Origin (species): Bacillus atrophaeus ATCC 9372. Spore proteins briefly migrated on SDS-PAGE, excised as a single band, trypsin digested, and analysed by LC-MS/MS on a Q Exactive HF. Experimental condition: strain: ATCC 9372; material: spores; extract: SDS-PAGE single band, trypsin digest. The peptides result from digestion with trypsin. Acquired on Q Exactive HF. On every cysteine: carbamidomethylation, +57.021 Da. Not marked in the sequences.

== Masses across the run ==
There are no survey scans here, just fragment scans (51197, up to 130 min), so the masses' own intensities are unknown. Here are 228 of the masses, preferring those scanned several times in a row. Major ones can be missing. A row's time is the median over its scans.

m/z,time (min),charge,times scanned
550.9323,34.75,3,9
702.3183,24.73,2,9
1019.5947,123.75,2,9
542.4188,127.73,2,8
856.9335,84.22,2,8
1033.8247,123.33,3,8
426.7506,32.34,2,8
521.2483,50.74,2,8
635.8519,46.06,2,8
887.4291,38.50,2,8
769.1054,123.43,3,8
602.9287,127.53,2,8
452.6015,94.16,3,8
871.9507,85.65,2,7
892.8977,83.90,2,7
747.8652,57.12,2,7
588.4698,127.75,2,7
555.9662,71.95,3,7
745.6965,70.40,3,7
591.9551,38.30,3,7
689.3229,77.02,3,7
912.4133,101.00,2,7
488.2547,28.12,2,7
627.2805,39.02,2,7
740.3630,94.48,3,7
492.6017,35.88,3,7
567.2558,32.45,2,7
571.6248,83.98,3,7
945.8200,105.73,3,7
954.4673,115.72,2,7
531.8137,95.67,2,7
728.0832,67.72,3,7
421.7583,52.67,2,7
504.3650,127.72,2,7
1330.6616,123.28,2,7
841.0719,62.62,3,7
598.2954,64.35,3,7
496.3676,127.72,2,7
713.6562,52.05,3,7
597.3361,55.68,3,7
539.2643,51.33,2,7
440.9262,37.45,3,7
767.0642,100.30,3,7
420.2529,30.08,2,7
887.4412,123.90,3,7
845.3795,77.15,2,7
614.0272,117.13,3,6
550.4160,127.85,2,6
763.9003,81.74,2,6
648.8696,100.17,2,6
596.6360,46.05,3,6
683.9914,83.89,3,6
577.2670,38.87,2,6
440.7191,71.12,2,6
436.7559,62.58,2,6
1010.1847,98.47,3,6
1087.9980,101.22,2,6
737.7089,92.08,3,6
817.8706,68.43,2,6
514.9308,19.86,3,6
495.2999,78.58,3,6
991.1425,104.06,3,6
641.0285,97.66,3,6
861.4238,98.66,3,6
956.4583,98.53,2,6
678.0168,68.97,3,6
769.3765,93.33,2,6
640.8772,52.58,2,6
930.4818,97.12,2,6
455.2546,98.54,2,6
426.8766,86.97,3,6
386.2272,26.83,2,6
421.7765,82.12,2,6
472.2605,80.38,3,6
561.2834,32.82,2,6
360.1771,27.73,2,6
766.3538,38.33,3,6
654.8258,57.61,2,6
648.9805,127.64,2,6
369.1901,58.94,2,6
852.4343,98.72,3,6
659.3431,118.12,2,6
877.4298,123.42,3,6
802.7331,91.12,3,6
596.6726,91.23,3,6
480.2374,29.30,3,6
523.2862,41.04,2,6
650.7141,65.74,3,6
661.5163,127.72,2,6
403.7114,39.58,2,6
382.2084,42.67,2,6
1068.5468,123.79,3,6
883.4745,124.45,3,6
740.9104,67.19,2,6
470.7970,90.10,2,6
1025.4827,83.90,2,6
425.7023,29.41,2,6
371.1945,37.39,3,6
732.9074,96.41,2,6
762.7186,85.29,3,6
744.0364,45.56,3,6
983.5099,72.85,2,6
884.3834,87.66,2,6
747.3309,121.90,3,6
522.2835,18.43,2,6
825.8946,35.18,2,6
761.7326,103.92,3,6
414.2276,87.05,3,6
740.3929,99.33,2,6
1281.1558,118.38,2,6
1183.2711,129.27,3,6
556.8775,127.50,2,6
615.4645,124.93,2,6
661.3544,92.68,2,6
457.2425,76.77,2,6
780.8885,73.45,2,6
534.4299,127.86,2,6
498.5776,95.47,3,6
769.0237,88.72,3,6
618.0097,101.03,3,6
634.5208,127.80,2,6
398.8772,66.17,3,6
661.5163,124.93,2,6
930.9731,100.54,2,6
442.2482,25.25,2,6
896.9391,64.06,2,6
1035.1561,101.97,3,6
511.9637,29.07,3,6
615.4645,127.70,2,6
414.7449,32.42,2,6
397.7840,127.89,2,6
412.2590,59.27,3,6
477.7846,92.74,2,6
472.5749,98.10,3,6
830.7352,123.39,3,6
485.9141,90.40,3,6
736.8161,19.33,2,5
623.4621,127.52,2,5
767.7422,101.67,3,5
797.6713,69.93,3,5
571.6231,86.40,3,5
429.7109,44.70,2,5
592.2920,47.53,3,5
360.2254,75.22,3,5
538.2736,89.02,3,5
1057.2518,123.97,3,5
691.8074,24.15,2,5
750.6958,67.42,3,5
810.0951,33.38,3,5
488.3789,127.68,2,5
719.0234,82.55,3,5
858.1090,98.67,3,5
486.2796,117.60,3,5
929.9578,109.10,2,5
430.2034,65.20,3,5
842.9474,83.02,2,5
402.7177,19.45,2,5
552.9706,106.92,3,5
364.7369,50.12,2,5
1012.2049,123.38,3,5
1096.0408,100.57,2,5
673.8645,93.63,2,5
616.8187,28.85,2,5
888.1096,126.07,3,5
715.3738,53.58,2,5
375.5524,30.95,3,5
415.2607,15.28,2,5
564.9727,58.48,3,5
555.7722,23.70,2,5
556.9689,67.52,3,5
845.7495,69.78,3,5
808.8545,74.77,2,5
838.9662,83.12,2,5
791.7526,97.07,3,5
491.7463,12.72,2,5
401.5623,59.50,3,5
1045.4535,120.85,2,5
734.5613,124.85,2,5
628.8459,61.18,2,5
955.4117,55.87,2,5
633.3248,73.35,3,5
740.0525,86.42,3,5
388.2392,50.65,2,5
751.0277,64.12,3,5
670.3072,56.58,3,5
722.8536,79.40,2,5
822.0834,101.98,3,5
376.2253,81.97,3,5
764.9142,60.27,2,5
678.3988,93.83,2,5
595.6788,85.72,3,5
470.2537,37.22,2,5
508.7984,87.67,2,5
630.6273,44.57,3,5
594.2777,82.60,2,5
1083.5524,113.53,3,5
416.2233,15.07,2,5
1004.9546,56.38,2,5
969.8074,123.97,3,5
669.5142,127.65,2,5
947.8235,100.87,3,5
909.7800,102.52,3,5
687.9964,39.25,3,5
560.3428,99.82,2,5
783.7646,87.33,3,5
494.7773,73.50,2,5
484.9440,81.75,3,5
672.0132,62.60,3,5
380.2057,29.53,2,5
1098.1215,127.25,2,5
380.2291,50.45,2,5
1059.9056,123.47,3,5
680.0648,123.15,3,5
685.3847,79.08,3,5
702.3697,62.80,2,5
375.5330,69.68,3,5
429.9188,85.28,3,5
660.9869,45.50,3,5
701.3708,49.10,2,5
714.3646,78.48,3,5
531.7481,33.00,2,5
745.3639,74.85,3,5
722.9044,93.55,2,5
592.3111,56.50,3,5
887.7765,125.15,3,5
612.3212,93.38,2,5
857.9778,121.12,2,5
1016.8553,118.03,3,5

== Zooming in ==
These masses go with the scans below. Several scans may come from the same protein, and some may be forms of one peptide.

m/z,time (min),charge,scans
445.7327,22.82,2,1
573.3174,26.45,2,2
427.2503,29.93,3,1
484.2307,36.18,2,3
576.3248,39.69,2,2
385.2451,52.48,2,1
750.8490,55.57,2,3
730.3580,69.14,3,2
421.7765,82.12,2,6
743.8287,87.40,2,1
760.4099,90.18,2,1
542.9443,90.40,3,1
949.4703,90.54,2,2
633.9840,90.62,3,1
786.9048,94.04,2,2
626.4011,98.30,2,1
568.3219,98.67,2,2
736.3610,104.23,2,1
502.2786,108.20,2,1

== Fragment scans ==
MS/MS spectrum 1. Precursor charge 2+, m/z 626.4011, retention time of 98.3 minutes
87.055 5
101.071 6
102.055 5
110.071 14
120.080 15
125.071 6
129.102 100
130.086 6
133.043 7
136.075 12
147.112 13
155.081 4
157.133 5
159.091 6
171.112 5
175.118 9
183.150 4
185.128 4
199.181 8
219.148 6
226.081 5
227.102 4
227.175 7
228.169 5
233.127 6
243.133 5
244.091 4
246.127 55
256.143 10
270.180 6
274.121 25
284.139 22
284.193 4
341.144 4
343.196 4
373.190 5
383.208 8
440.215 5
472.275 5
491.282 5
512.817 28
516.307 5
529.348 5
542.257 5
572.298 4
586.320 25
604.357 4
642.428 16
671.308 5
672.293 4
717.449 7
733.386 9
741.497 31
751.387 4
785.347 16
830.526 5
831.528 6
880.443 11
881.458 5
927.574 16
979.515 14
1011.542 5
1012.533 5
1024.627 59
Top hit: VKPWVIQLLR, 99%
Protein: 16S rRNA (cytosine(967)-C(5))-methyltransferase (BATR1942_05665, A0ABM5LW38)
Fragment ions:
175.118,y1
529.348,y4
642.428,y5
741.497,y6
927.574,y7
1024.627,y8
512.817,y8^2+
228.169,b2
383.208,internal PWV
101.071,immonium Q
159.091,immonium W

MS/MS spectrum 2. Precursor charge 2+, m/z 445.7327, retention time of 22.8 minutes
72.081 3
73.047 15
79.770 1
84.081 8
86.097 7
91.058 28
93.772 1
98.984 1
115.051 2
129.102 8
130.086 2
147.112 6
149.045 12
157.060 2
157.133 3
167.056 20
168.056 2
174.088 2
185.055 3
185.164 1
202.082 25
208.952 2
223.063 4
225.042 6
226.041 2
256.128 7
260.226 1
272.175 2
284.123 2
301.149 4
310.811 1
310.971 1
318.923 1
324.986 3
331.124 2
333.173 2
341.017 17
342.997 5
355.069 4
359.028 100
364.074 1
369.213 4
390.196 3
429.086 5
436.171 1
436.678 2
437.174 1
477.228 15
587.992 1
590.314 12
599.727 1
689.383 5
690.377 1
Top hit: SNVLSGGEK, 99%
Protein: ABC efflux transporter ATP-binding protein (BATR1942_04980, A0ABN3Z7D6)
Fragment ions:
147.112,y1
333.173,y3
390.196,y4
477.228,y5
590.314,y6
689.383,y7
202.082,b2
301.149,b3
129.102,y1-18
130.086,y1-17
185.055,b2-17
284.123,b3-17
174.088,a2
331.124,internal SGGE
72.081,immonium V
84.081,immonium K-17
86.097,immonium L/I

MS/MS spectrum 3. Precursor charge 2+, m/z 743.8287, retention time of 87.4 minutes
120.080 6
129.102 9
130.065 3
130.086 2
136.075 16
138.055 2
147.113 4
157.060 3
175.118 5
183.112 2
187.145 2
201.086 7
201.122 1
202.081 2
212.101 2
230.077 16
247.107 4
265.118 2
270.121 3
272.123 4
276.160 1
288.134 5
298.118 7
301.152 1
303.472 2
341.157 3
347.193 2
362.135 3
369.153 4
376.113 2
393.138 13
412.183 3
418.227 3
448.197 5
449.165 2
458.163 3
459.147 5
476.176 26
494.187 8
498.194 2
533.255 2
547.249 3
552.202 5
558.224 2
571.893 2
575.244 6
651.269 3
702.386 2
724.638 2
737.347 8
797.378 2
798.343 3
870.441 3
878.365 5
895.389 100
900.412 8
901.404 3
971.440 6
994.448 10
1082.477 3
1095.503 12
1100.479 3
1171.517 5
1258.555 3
Top hit: EWAEAYGFDAAEK, 99%
Protein: 16S rRNA (cytosine(967)-C(5))-methyltransferase (BATR1942_05665, A0ABM5LW38)
Fragment ions:
147.113,y1
276.160,y2
347.193,y3
418.227,y4
533.255,y5
737.347,y7
900.412,y8
971.440,y9
1100.479,y10
1171.517,y11
129.102,y1-18
130.086,y1-17
1082.477,y10-18
298.118,b2-18
369.153,b3-18
498.194,b4-18
288.134,a2
272.123,internal AEA
120.080,immonium F
136.075,immonium Y
Probably co-isolated: NDYTVPFVCGCR (2+, m/z 744.32): y1 175.118, b2 230.077, b3 393.138, b4 494.187, y4 552.202, y5 651.269, y7 895.389, y9 1095.503

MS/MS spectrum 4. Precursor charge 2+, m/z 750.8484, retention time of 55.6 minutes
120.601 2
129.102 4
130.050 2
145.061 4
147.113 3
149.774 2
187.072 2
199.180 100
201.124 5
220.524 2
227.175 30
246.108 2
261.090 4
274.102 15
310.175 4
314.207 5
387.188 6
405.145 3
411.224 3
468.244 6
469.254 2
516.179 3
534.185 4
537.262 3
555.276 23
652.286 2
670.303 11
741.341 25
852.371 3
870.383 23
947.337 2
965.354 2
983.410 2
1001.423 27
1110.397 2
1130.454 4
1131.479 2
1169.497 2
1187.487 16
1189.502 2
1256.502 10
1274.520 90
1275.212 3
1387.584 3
Top hit: IISGEMEADSGTYK, 99%
Protein: ABC efflux transporter ATP-binding protein (BATR1942_04980, A0ABN3Z7D6)
Fragment ions:
147.113,y1
310.175,y2
411.224,y3
468.244,y4
555.276,y5
670.303,y6
741.341,y7
870.383,y8
1001.423,y9
1187.487,y11
1274.520,y12
227.175,b2
314.207,b3
129.102,y1-18
537.262,y5-18
852.371,y8-18
983.410,y9-18
1256.502,y12-18
199.180,a2
145.061,internal SG
187.072,internal GE
201.124,internal IS
246.108,internal SGT
261.090,internal EM
274.102,internal SGE
387.188,internal ISGE
405.145,internal SGEM

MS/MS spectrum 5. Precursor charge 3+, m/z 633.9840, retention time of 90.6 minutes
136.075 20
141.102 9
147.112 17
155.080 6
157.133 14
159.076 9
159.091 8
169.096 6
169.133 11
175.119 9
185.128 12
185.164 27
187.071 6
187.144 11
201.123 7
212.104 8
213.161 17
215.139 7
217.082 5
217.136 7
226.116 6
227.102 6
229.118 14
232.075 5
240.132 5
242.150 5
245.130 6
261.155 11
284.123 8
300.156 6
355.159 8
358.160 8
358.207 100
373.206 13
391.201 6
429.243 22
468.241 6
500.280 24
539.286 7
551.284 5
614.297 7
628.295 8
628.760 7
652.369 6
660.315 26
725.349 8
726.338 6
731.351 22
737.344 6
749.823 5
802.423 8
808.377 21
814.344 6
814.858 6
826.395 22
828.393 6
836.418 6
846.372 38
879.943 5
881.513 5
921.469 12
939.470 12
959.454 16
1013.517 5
Top hit: ALGPEAGETILDACAAPGGK with an M+2 precursor, 99%
Protein: 16S rRNA (cytosine(967)-C(5))-methyltransferase (BATR1942_05665, A0ABM5LW38)
Fragment ions:
147.112,y1
261.155,y3
358.207,y4
429.243,y5
500.280,y6
660.315,y7
731.351,y8
846.372,y9
959.454,y10
185.128,b2
242.150,b3
468.241,b5
539.286,b6
725.349,b8
826.395,b9
939.470,b10
808.377,b9-18
921.469,b10-18
157.133,a2
141.102,internal AP-28
155.080,internal GP
159.076,internal GE-28
169.096,internal AP
187.071,internal GE
187.144,internal TI-28
201.123,internal LD-28
212.104,internal PGG
215.139,internal TI
226.116,internal APG
227.102,internal PE
229.118,internal LD
232.075,internal AC
240.132,internal AAP
284.123,internal GPE
300.156,internal LDA
355.159,internal GPEA

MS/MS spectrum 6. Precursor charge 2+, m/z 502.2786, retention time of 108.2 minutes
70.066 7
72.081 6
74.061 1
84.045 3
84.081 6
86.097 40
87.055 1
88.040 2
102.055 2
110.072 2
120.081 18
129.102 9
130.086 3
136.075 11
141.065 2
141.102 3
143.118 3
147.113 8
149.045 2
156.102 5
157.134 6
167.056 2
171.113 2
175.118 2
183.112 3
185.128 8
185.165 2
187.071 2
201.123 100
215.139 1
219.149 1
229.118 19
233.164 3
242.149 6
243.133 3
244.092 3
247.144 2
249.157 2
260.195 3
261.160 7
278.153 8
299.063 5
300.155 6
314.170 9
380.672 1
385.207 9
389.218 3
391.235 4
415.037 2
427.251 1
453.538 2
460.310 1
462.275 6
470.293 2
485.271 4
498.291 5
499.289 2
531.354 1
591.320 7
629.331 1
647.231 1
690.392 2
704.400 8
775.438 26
Top hit: DIALEALMK, 99%
Protein: 16S rRNA (cytosine(967)-C(5))-methyltransferase (BATR1942_05665, A0ABM5LW38)
Fragment ions:
147.113,y1
278.153,y2
391.235,y3
462.275,y4
591.320,y5
704.400,y6
775.438,y7
229.118,b2
300.155,b3
129.102,y1-18
130.086,y1-17
88.040,a1
201.123,a2
157.134,internal IA-28
185.128,internal IA
215.139,internal LE-28
243.133,internal LE
314.170,internal ALE
385.207,internal ALEA
84.045,immonium E-18
84.081,immonium K-17
86.097,immonium L/I
102.055,immonium E

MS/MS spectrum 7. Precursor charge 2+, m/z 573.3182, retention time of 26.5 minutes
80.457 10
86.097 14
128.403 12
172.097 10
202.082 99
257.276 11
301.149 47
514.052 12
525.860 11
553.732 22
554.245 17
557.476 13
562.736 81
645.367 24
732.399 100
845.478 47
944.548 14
Relative to scan 2, this peptide measures about 255.17 Da heavier. Shared peaks include scan 2's b2 and b3. Shifted by that mass: scan 2's y4 to 645.367 (y6 here), y5 to 732.399 (y7 here), y6 to 845.478 (y8 here), y7 to 944.548 (y9 here).
Top hit: SNVLSGGEKVR, 90%
Protein: ABC efflux transporter ATP-binding protein (BATR1942_04980, A0ABN3Z7D6)
Fragment ions:
645.367,y6
732.399,y7
845.478,y8
944.548,y9
202.082,b2
301.149,b3
86.097,immonium L/I

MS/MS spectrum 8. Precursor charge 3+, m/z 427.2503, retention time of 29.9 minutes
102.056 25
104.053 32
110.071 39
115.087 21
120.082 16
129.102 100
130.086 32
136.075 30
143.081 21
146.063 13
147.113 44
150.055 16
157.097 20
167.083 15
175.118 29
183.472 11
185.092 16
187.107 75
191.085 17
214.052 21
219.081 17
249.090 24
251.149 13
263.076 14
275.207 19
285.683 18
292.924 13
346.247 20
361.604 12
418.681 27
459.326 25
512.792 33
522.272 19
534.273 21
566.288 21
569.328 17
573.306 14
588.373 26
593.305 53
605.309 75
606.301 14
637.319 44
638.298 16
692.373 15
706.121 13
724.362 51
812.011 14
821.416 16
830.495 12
Top hit: AAIHEAVEIAKK, 99%
Protein: 16S rRNA (cytosine(967)-C(5))-methyltransferase (BATR1942_05665, A0ABM5LW38)
Fragment ions:
147.113,y1
275.207,y2
346.247,y3
459.326,y4
588.373,y5
512.792,y9^2+
569.328,y10^2+
143.081,b2
522.272,b5
593.305,b6
692.373,b7
821.416,b8
129.102,y1-18
130.086,y1-17
285.683,y5-18^2+
115.087,a2
102.056,immonium E
110.071,immonium H

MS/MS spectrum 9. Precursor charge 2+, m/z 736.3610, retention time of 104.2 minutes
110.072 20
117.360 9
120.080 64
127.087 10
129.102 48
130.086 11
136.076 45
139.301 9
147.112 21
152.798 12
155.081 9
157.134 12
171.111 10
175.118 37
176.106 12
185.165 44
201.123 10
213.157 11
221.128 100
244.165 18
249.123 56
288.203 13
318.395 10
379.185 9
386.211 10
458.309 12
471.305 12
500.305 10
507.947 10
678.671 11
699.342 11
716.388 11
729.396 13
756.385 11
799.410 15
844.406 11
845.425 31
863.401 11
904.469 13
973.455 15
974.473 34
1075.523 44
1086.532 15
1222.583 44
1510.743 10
Top hit: TFFTEEEEAVLR with an M+1 precursor, 99%
Protein: Mini-ribonuclease 3 (mrnC, A0ABN3ZG10)
Fragment ions:
175.118,y1
288.203,y2
458.309,y4
716.388,y6
845.425,y7
974.473,y8
1075.523,y9
1222.583,y10
249.123,b2
221.128,a2
171.111,internal AV
185.165,internal VL-28
213.157,internal VL
120.080,immonium F

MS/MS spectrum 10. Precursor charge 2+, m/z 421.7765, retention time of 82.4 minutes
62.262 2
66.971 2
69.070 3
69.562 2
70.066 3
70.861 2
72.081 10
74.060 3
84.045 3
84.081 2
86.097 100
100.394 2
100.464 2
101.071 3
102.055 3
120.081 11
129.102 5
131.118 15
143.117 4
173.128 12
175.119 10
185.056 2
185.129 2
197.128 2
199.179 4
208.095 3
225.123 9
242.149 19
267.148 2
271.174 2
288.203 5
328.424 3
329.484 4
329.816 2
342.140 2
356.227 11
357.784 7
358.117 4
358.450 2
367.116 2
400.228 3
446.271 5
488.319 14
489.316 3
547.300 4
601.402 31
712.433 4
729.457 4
Top hit: IQLSILR, 99%
Protein: 16S rRNA (cytosine(967)-C(5))-methyltransferase (BATR1942_05665, A0ABM5LW38)
Fragment ions:
175.119,y1
288.203,y2
488.319,y4
601.402,y5
729.457,y6
242.149,b2
271.174,y2-17
712.433,y6-17
356.227,y6-18^2+
225.123,b2-17
84.045,immonium Q-17
86.097,immonium L/I
101.071,immonium Q

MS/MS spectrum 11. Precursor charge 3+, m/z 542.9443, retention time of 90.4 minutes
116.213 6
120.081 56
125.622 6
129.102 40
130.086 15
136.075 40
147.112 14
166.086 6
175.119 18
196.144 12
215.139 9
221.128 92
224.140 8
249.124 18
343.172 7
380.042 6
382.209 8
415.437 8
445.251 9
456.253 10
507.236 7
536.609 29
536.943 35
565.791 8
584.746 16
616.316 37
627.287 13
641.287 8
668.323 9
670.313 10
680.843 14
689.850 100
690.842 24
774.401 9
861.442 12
Top hit: TFFTEEEEAVLRR, 90%
Protein: Mini-ribonuclease 3 (mrnC, A0ABN3ZG10)
Fragment ions:
175.119,y1
565.791,y9^2+
616.316,y10^2+
689.850,y11^2+
249.124,b2
680.843,y11-18^2+
221.128,a2
536.943,p-18^3+
120.081,immonium F

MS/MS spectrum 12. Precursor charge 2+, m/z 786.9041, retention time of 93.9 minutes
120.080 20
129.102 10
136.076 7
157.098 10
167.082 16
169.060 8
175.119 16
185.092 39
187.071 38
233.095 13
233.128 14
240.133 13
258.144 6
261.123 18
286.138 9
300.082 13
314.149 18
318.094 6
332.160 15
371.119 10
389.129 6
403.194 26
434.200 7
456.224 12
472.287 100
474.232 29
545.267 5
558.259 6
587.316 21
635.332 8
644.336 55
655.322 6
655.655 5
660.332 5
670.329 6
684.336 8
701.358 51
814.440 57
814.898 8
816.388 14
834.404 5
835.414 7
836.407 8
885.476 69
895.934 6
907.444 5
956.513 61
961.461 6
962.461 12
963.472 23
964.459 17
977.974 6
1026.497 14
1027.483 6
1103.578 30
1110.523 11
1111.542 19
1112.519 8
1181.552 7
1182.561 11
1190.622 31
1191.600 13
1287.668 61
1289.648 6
Top hit: EGVPSFAAINDPVTR, 99%
Protein: 16S rRNA (cytosine(967)-C(5))-methyltransferase (BATR1942_05665, A0ABM5LW38)
Fragment ions:
175.119,y1
472.287,y4
587.316,y5
701.358,y6
814.440,y7
885.476,y8
956.513,y9
1103.578,y10
1190.622,y11
1287.668,y12
644.336,y12^2+
187.071,b2
286.138,b3
684.336,y6-17
635.332,y12-18^2+
169.060,b2-18
1181.552,b12-17
258.144,a3
129.102,internal GV-28
157.098,internal GV
167.082,internal PS-18
185.092,internal PS
314.149,internal PSF-18
332.160,internal PSF
403.194,internal PSFA
474.232,internal PSFAA
120.080,immonium F

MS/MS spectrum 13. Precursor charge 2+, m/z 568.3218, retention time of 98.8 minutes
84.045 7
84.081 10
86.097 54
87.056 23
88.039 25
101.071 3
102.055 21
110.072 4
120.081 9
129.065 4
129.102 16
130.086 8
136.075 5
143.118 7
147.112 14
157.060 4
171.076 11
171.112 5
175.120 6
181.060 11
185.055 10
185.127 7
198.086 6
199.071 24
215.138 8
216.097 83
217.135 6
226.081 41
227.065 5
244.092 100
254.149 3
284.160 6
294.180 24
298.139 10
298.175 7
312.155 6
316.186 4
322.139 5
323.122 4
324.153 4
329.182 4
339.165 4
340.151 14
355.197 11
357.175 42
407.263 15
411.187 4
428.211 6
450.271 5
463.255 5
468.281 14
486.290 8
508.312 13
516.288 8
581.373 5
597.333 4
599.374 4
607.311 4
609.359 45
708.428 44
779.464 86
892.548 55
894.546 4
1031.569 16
Top hit: NELAVTTLFK, 99%
Protein: ABC efflux transporter ATP-binding protein (BATR1942_04980, A0ABN3Z7D6)
Fragment ions:
147.112,y1
294.180,y2
407.263,y3
508.312,y4
609.359,y5
708.428,y6
779.464,y7
892.548,y8
244.092,b2
357.175,b3
428.211,b4
129.102,y1-18
130.086,y1-17
226.081,b2-18
227.065,b2-17
339.165,b3-18
340.151,b3-17
411.187,b4-17
87.056,a1
216.097,a2
329.182,a3
143.118,internal AV-28
171.112,internal AV
185.127,internal LA
215.138,internal TL
298.175,internal TTL-18
316.186,internal TTL
463.255,internal TTLF
84.045,immonium E-18
84.081,immonium K-17
86.097,immonium L/I
102.055,immonium E
120.081,immonium F

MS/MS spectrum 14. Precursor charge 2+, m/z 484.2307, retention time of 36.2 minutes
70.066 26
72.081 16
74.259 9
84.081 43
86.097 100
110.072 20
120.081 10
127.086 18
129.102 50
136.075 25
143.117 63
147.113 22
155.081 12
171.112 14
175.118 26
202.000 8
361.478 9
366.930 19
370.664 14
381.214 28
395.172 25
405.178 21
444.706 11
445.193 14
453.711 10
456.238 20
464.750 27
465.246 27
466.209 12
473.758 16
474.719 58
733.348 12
Top hit: no reliable match

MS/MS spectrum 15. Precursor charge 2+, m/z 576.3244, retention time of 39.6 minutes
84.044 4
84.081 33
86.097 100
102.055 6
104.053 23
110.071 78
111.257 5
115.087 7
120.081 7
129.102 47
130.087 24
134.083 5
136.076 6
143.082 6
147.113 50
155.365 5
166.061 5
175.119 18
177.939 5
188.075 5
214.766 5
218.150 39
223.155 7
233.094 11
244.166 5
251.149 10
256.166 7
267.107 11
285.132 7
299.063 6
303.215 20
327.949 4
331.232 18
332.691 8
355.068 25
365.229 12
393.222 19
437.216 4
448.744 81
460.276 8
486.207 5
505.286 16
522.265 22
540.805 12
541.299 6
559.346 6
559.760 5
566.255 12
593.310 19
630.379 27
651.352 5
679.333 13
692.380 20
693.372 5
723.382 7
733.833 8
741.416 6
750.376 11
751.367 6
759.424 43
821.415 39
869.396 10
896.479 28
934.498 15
Compared with scan 8, this peptide measures about 128.09 Da lighter. The peaks in common include scan 8's b2, b5, b6, b7, b8 and y1. Shifted by that mass, divided by the ion's charge: scan 8's y3 to 218.150 (y2 here), y4 to 331.232 (y3 here), y5 to 460.276 (y4 here), y9^2+ to 448.744 (y8^2+ here), y10^2+ to 505.286 (y9^2+ here).
Top hit: AAIHEAVEIAK, 99%
Protein: 16S rRNA (cytosine(967)-C(5))-methyltransferase (BATR1942_05665, A0ABM5LW38)
Fragment ions:
147.113,y1
218.150,y2
331.232,y3
460.276,y4
559.346,y5
630.379,y6
759.424,y7
896.479,y8
448.744,y8^2+
505.286,y9^2+
540.805,y10^2+
143.082,b2
256.166,b3
393.222,b4
522.265,b5
593.310,b6
692.380,b7
821.415,b8
934.498,b9
129.102,y1-18
130.087,y1-17
741.416,y7-18
115.087,a2
365.229,a4
223.155,internal IH-28
251.149,internal IH
267.107,internal HE
437.216,internal HEAV
84.044,immonium E-18
84.081,immonium K-17
86.097,immonium L/I
102.055,immonium E
110.071,immonium H

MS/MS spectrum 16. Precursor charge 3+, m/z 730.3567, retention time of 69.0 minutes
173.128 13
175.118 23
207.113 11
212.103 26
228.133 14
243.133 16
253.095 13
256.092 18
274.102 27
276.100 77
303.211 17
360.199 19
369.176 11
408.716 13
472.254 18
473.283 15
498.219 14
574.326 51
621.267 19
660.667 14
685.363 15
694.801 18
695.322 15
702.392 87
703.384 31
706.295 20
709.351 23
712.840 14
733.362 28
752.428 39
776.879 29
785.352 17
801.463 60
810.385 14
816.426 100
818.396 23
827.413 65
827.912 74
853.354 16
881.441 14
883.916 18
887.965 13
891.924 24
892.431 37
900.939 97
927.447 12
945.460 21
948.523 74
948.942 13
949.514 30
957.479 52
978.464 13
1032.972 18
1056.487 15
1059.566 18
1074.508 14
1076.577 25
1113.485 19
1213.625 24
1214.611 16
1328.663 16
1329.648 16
Top hit: GAM(ox)LFTSHDHQFVQTIANR, 99%
Protein: ABC efflux transporter ATP-binding protein (BATR1942_04980, A0ABN3Z7D6)
Fragment ions:
175.118,y1
360.199,y3
473.283,y4
574.326,y5
702.392,y6
801.463,y7
948.523,y8
1076.577,y9
1213.625,y10
1328.663,y11
733.362,y12^2+
776.879,y13^2+
827.413,y14^2+
900.939,y15^2+
957.479,y16^2+
276.100,b3
1113.485,b10
621.267,b11^2+
694.801,b12^2+
685.363,y6-17
1059.566,y9-17
818.396,y14-18^2+
891.924,y15-18^2+
892.431,y15-17^2+
212.103,b3-64
472.254,b5-64
228.133,internal VQ
827.912,y14^2+ iso1

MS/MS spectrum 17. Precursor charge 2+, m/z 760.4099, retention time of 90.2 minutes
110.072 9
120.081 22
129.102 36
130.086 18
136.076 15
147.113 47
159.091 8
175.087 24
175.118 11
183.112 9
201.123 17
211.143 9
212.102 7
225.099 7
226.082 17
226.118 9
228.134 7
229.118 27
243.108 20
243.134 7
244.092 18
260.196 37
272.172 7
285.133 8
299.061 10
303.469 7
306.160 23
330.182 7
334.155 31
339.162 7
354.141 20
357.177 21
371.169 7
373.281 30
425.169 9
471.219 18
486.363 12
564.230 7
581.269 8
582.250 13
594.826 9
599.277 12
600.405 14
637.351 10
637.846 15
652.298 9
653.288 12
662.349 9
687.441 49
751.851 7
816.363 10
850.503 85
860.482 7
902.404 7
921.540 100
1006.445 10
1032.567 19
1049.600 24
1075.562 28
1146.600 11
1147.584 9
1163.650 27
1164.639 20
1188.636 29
Top hit: LDQNQAYSNLLLK, 99%
Protein: 16S rRNA (cytosine(967)-C(5))-methyltransferase (BATR1942_05665, A0ABM5LW38)
Fragment ions:
147.113,y1
260.196,y2
373.281,y3
486.363,y4
600.405,y5
687.441,y6
850.503,y7
921.540,y8
1049.600,y9
1163.650,y10
229.118,b2
357.177,b3
471.219,b4
599.277,b5
129.102,y1-18
130.086,y1-17
1032.567,y9-17
637.351,y11-18^2+
637.846,y11-17^2+
339.162,b3-18
581.269,b5-18
582.250,b5-17
652.298,b6-18
653.288,b6-17
902.404,b8-18
201.123,a2
228.134,internal NL
243.108,internal QN
244.092,internal DQ
371.169,internal QNQ
136.076,immonium Y

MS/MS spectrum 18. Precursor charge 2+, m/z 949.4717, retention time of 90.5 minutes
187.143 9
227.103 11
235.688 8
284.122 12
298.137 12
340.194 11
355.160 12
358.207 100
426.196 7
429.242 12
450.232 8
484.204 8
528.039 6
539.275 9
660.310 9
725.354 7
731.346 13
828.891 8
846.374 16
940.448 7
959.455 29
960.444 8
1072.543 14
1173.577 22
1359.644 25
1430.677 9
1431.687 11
Top hit: ALGPEAGETILDACAAPGGK, 99%
Protein: 16S rRNA (cytosine(967)-C(5))-methyltransferase (BATR1942_05665, A0ABM5LW38)
Fragment ions:
358.207,y4
429.242,y5
660.310,y7
731.346,y8
846.374,y9
959.455,y10
1072.543,y11
1173.577,y12
1359.644,y14
1430.677,y15
828.891,y17^2+
539.275,b6
725.354,b8
340.194,y4-18
450.232,b5-18
940.448,p-18^2+
227.103,internal PE
284.122,internal GPE
298.137,internal PEA
355.160,internal GPEA
484.204,internal PEAGE
1431.687,y15 iso1

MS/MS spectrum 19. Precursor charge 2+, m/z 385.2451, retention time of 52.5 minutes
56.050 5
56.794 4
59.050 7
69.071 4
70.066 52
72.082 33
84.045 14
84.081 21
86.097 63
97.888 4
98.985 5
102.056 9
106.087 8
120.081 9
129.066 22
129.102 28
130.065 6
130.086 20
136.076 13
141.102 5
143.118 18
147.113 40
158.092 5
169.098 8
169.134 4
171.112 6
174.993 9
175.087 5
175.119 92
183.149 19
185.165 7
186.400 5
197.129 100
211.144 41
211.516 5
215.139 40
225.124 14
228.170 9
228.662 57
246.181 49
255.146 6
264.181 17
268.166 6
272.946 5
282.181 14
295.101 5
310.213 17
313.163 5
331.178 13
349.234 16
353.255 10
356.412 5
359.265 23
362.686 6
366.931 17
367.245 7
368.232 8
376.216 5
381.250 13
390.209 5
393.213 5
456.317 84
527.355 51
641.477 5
Top hit: EIAPLVK, 99%
Protein: 16S rRNA (cytosine(967)-C(5))-methyltransferase (BATR1942_05665, A0ABM5LW38)
Fragment ions:
147.113,y1
246.181,y2
359.265,y3
456.317,y4
228.662,y4^2+
527.355,y5
264.181,y5^2+
129.102,y1-18
130.086,y1-17
228.170,y2-18
225.124,b2-18
393.213,b4-18
102.056,a1
215.139,a2
141.102,internal AP-28
169.098,internal AP
183.149,internal PL-28
211.144,internal PL
282.181,internal IAP
310.213,internal PLV
381.250,internal APLV
70.066,immonium P
72.082,immonium V
84.045,immonium E-18
84.081,immonium K-17
86.097,immonium L/I

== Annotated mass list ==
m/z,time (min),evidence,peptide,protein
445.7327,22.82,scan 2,SNVLSGGEK,ABC efflux transporter ATP-binding protein (A0ABN3Z7D6)
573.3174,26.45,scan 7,SNVLSGGEKVR,ABC efflux transporter ATP-binding protein (A0ABN3Z7D6)
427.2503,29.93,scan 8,AAIHEAVEIAKK,16S rRNA (cytosine(967)-C(5))-methyltransferase (A0ABM5LW38)
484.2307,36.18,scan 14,no label,-
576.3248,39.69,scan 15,AAIHEAVEIAK,16S rRNA (cytosine(967)-C(5))-methyltransferase (A0ABM5LW38)
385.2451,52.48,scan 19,EIAPLVK,16S rRNA (cytosine(967)-C(5))-methyltransferase (A0ABM5LW38)
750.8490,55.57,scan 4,IISGEMEADSGTYK,ABC efflux transporter ATP-binding protein (A0ABN3Z7D6)
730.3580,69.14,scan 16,GAM(ox)LFTSHDHQFVQTIANR,ABC efflux transporter ATP-binding protein (A0ABN3Z7D6)
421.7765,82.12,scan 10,IQLSILR,16S rRNA (cytosine(967)-C(5))-methyltransferase (A0ABM5LW38)
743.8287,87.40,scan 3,EWAEAYGFDAAEK,16S rRNA (cytosine(967)-C(5))-methyltransferase (A0ABM5LW38)
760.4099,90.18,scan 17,LDQNQAYSNLLLK,16S rRNA (cytosine(967)-C(5))-methyltransferase (A0ABM5LW38)
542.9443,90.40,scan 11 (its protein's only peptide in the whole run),TFFTEEEEAVLRR,mrnC (rests on one peptide)
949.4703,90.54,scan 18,ALGPEAGETILDACAAPGGK,16S rRNA (cytosine(967)-C(5))-methyltransferase (A0ABM5LW38)
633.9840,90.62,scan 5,ALGPEAGETILDACAAPGGK with an M+2 precursor,16S rRNA (cytosine(967)-C(5))-methyltransferase (A0ABM5LW38)
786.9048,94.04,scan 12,EGVPSFAAINDPVTR,16S rRNA (cytosine(967)-C(5))-methyltransferase (A0ABM5LW38)
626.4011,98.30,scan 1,VKPWVIQLLR,16S rRNA (cytosine(967)-C(5))-methyltransferase (A0ABM5LW38)
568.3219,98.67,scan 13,NELAVTTLFK,ABC efflux transporter ATP-binding protein (A0ABN3Z7D6)
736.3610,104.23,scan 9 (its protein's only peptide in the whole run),TFFTEEEEAVLR with an M+1 precursor,mrnC (rests on one peptide)
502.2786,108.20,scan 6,DIALEALMK,16S rRNA (cytosine(967)-C(5))-methyltransferase (A0ABM5LW38)

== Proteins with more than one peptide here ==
- Scans 1, 3, 5, 6, 8, 10, 12, 15, 17, 18 and 19: 10 peptides of 16S rRNA (cytosine(967)-C(5))-methyltransferase (BATR1942_05665, A0ABM5LW38). These scans cover residues 8-29, 73-82, 98-109, 129-143, 157-169, 246-265 and 359-372 of its 447 residues.
- Scans 2, 4, 7, 13 and 16: 5 peptides of ABC efflux transporter ATP-binding protein (BATR1942_04980, A0ABN3Z7D6). These scans cover residues 354-377, 437-447 and 487-505 of its 539 residues.
- Scans 9 and 11: 2 peptides of Mini-ribonuclease 3 (mrnC, A0ABN3ZG10). These scans cover residues 69-81 of its 143 residues.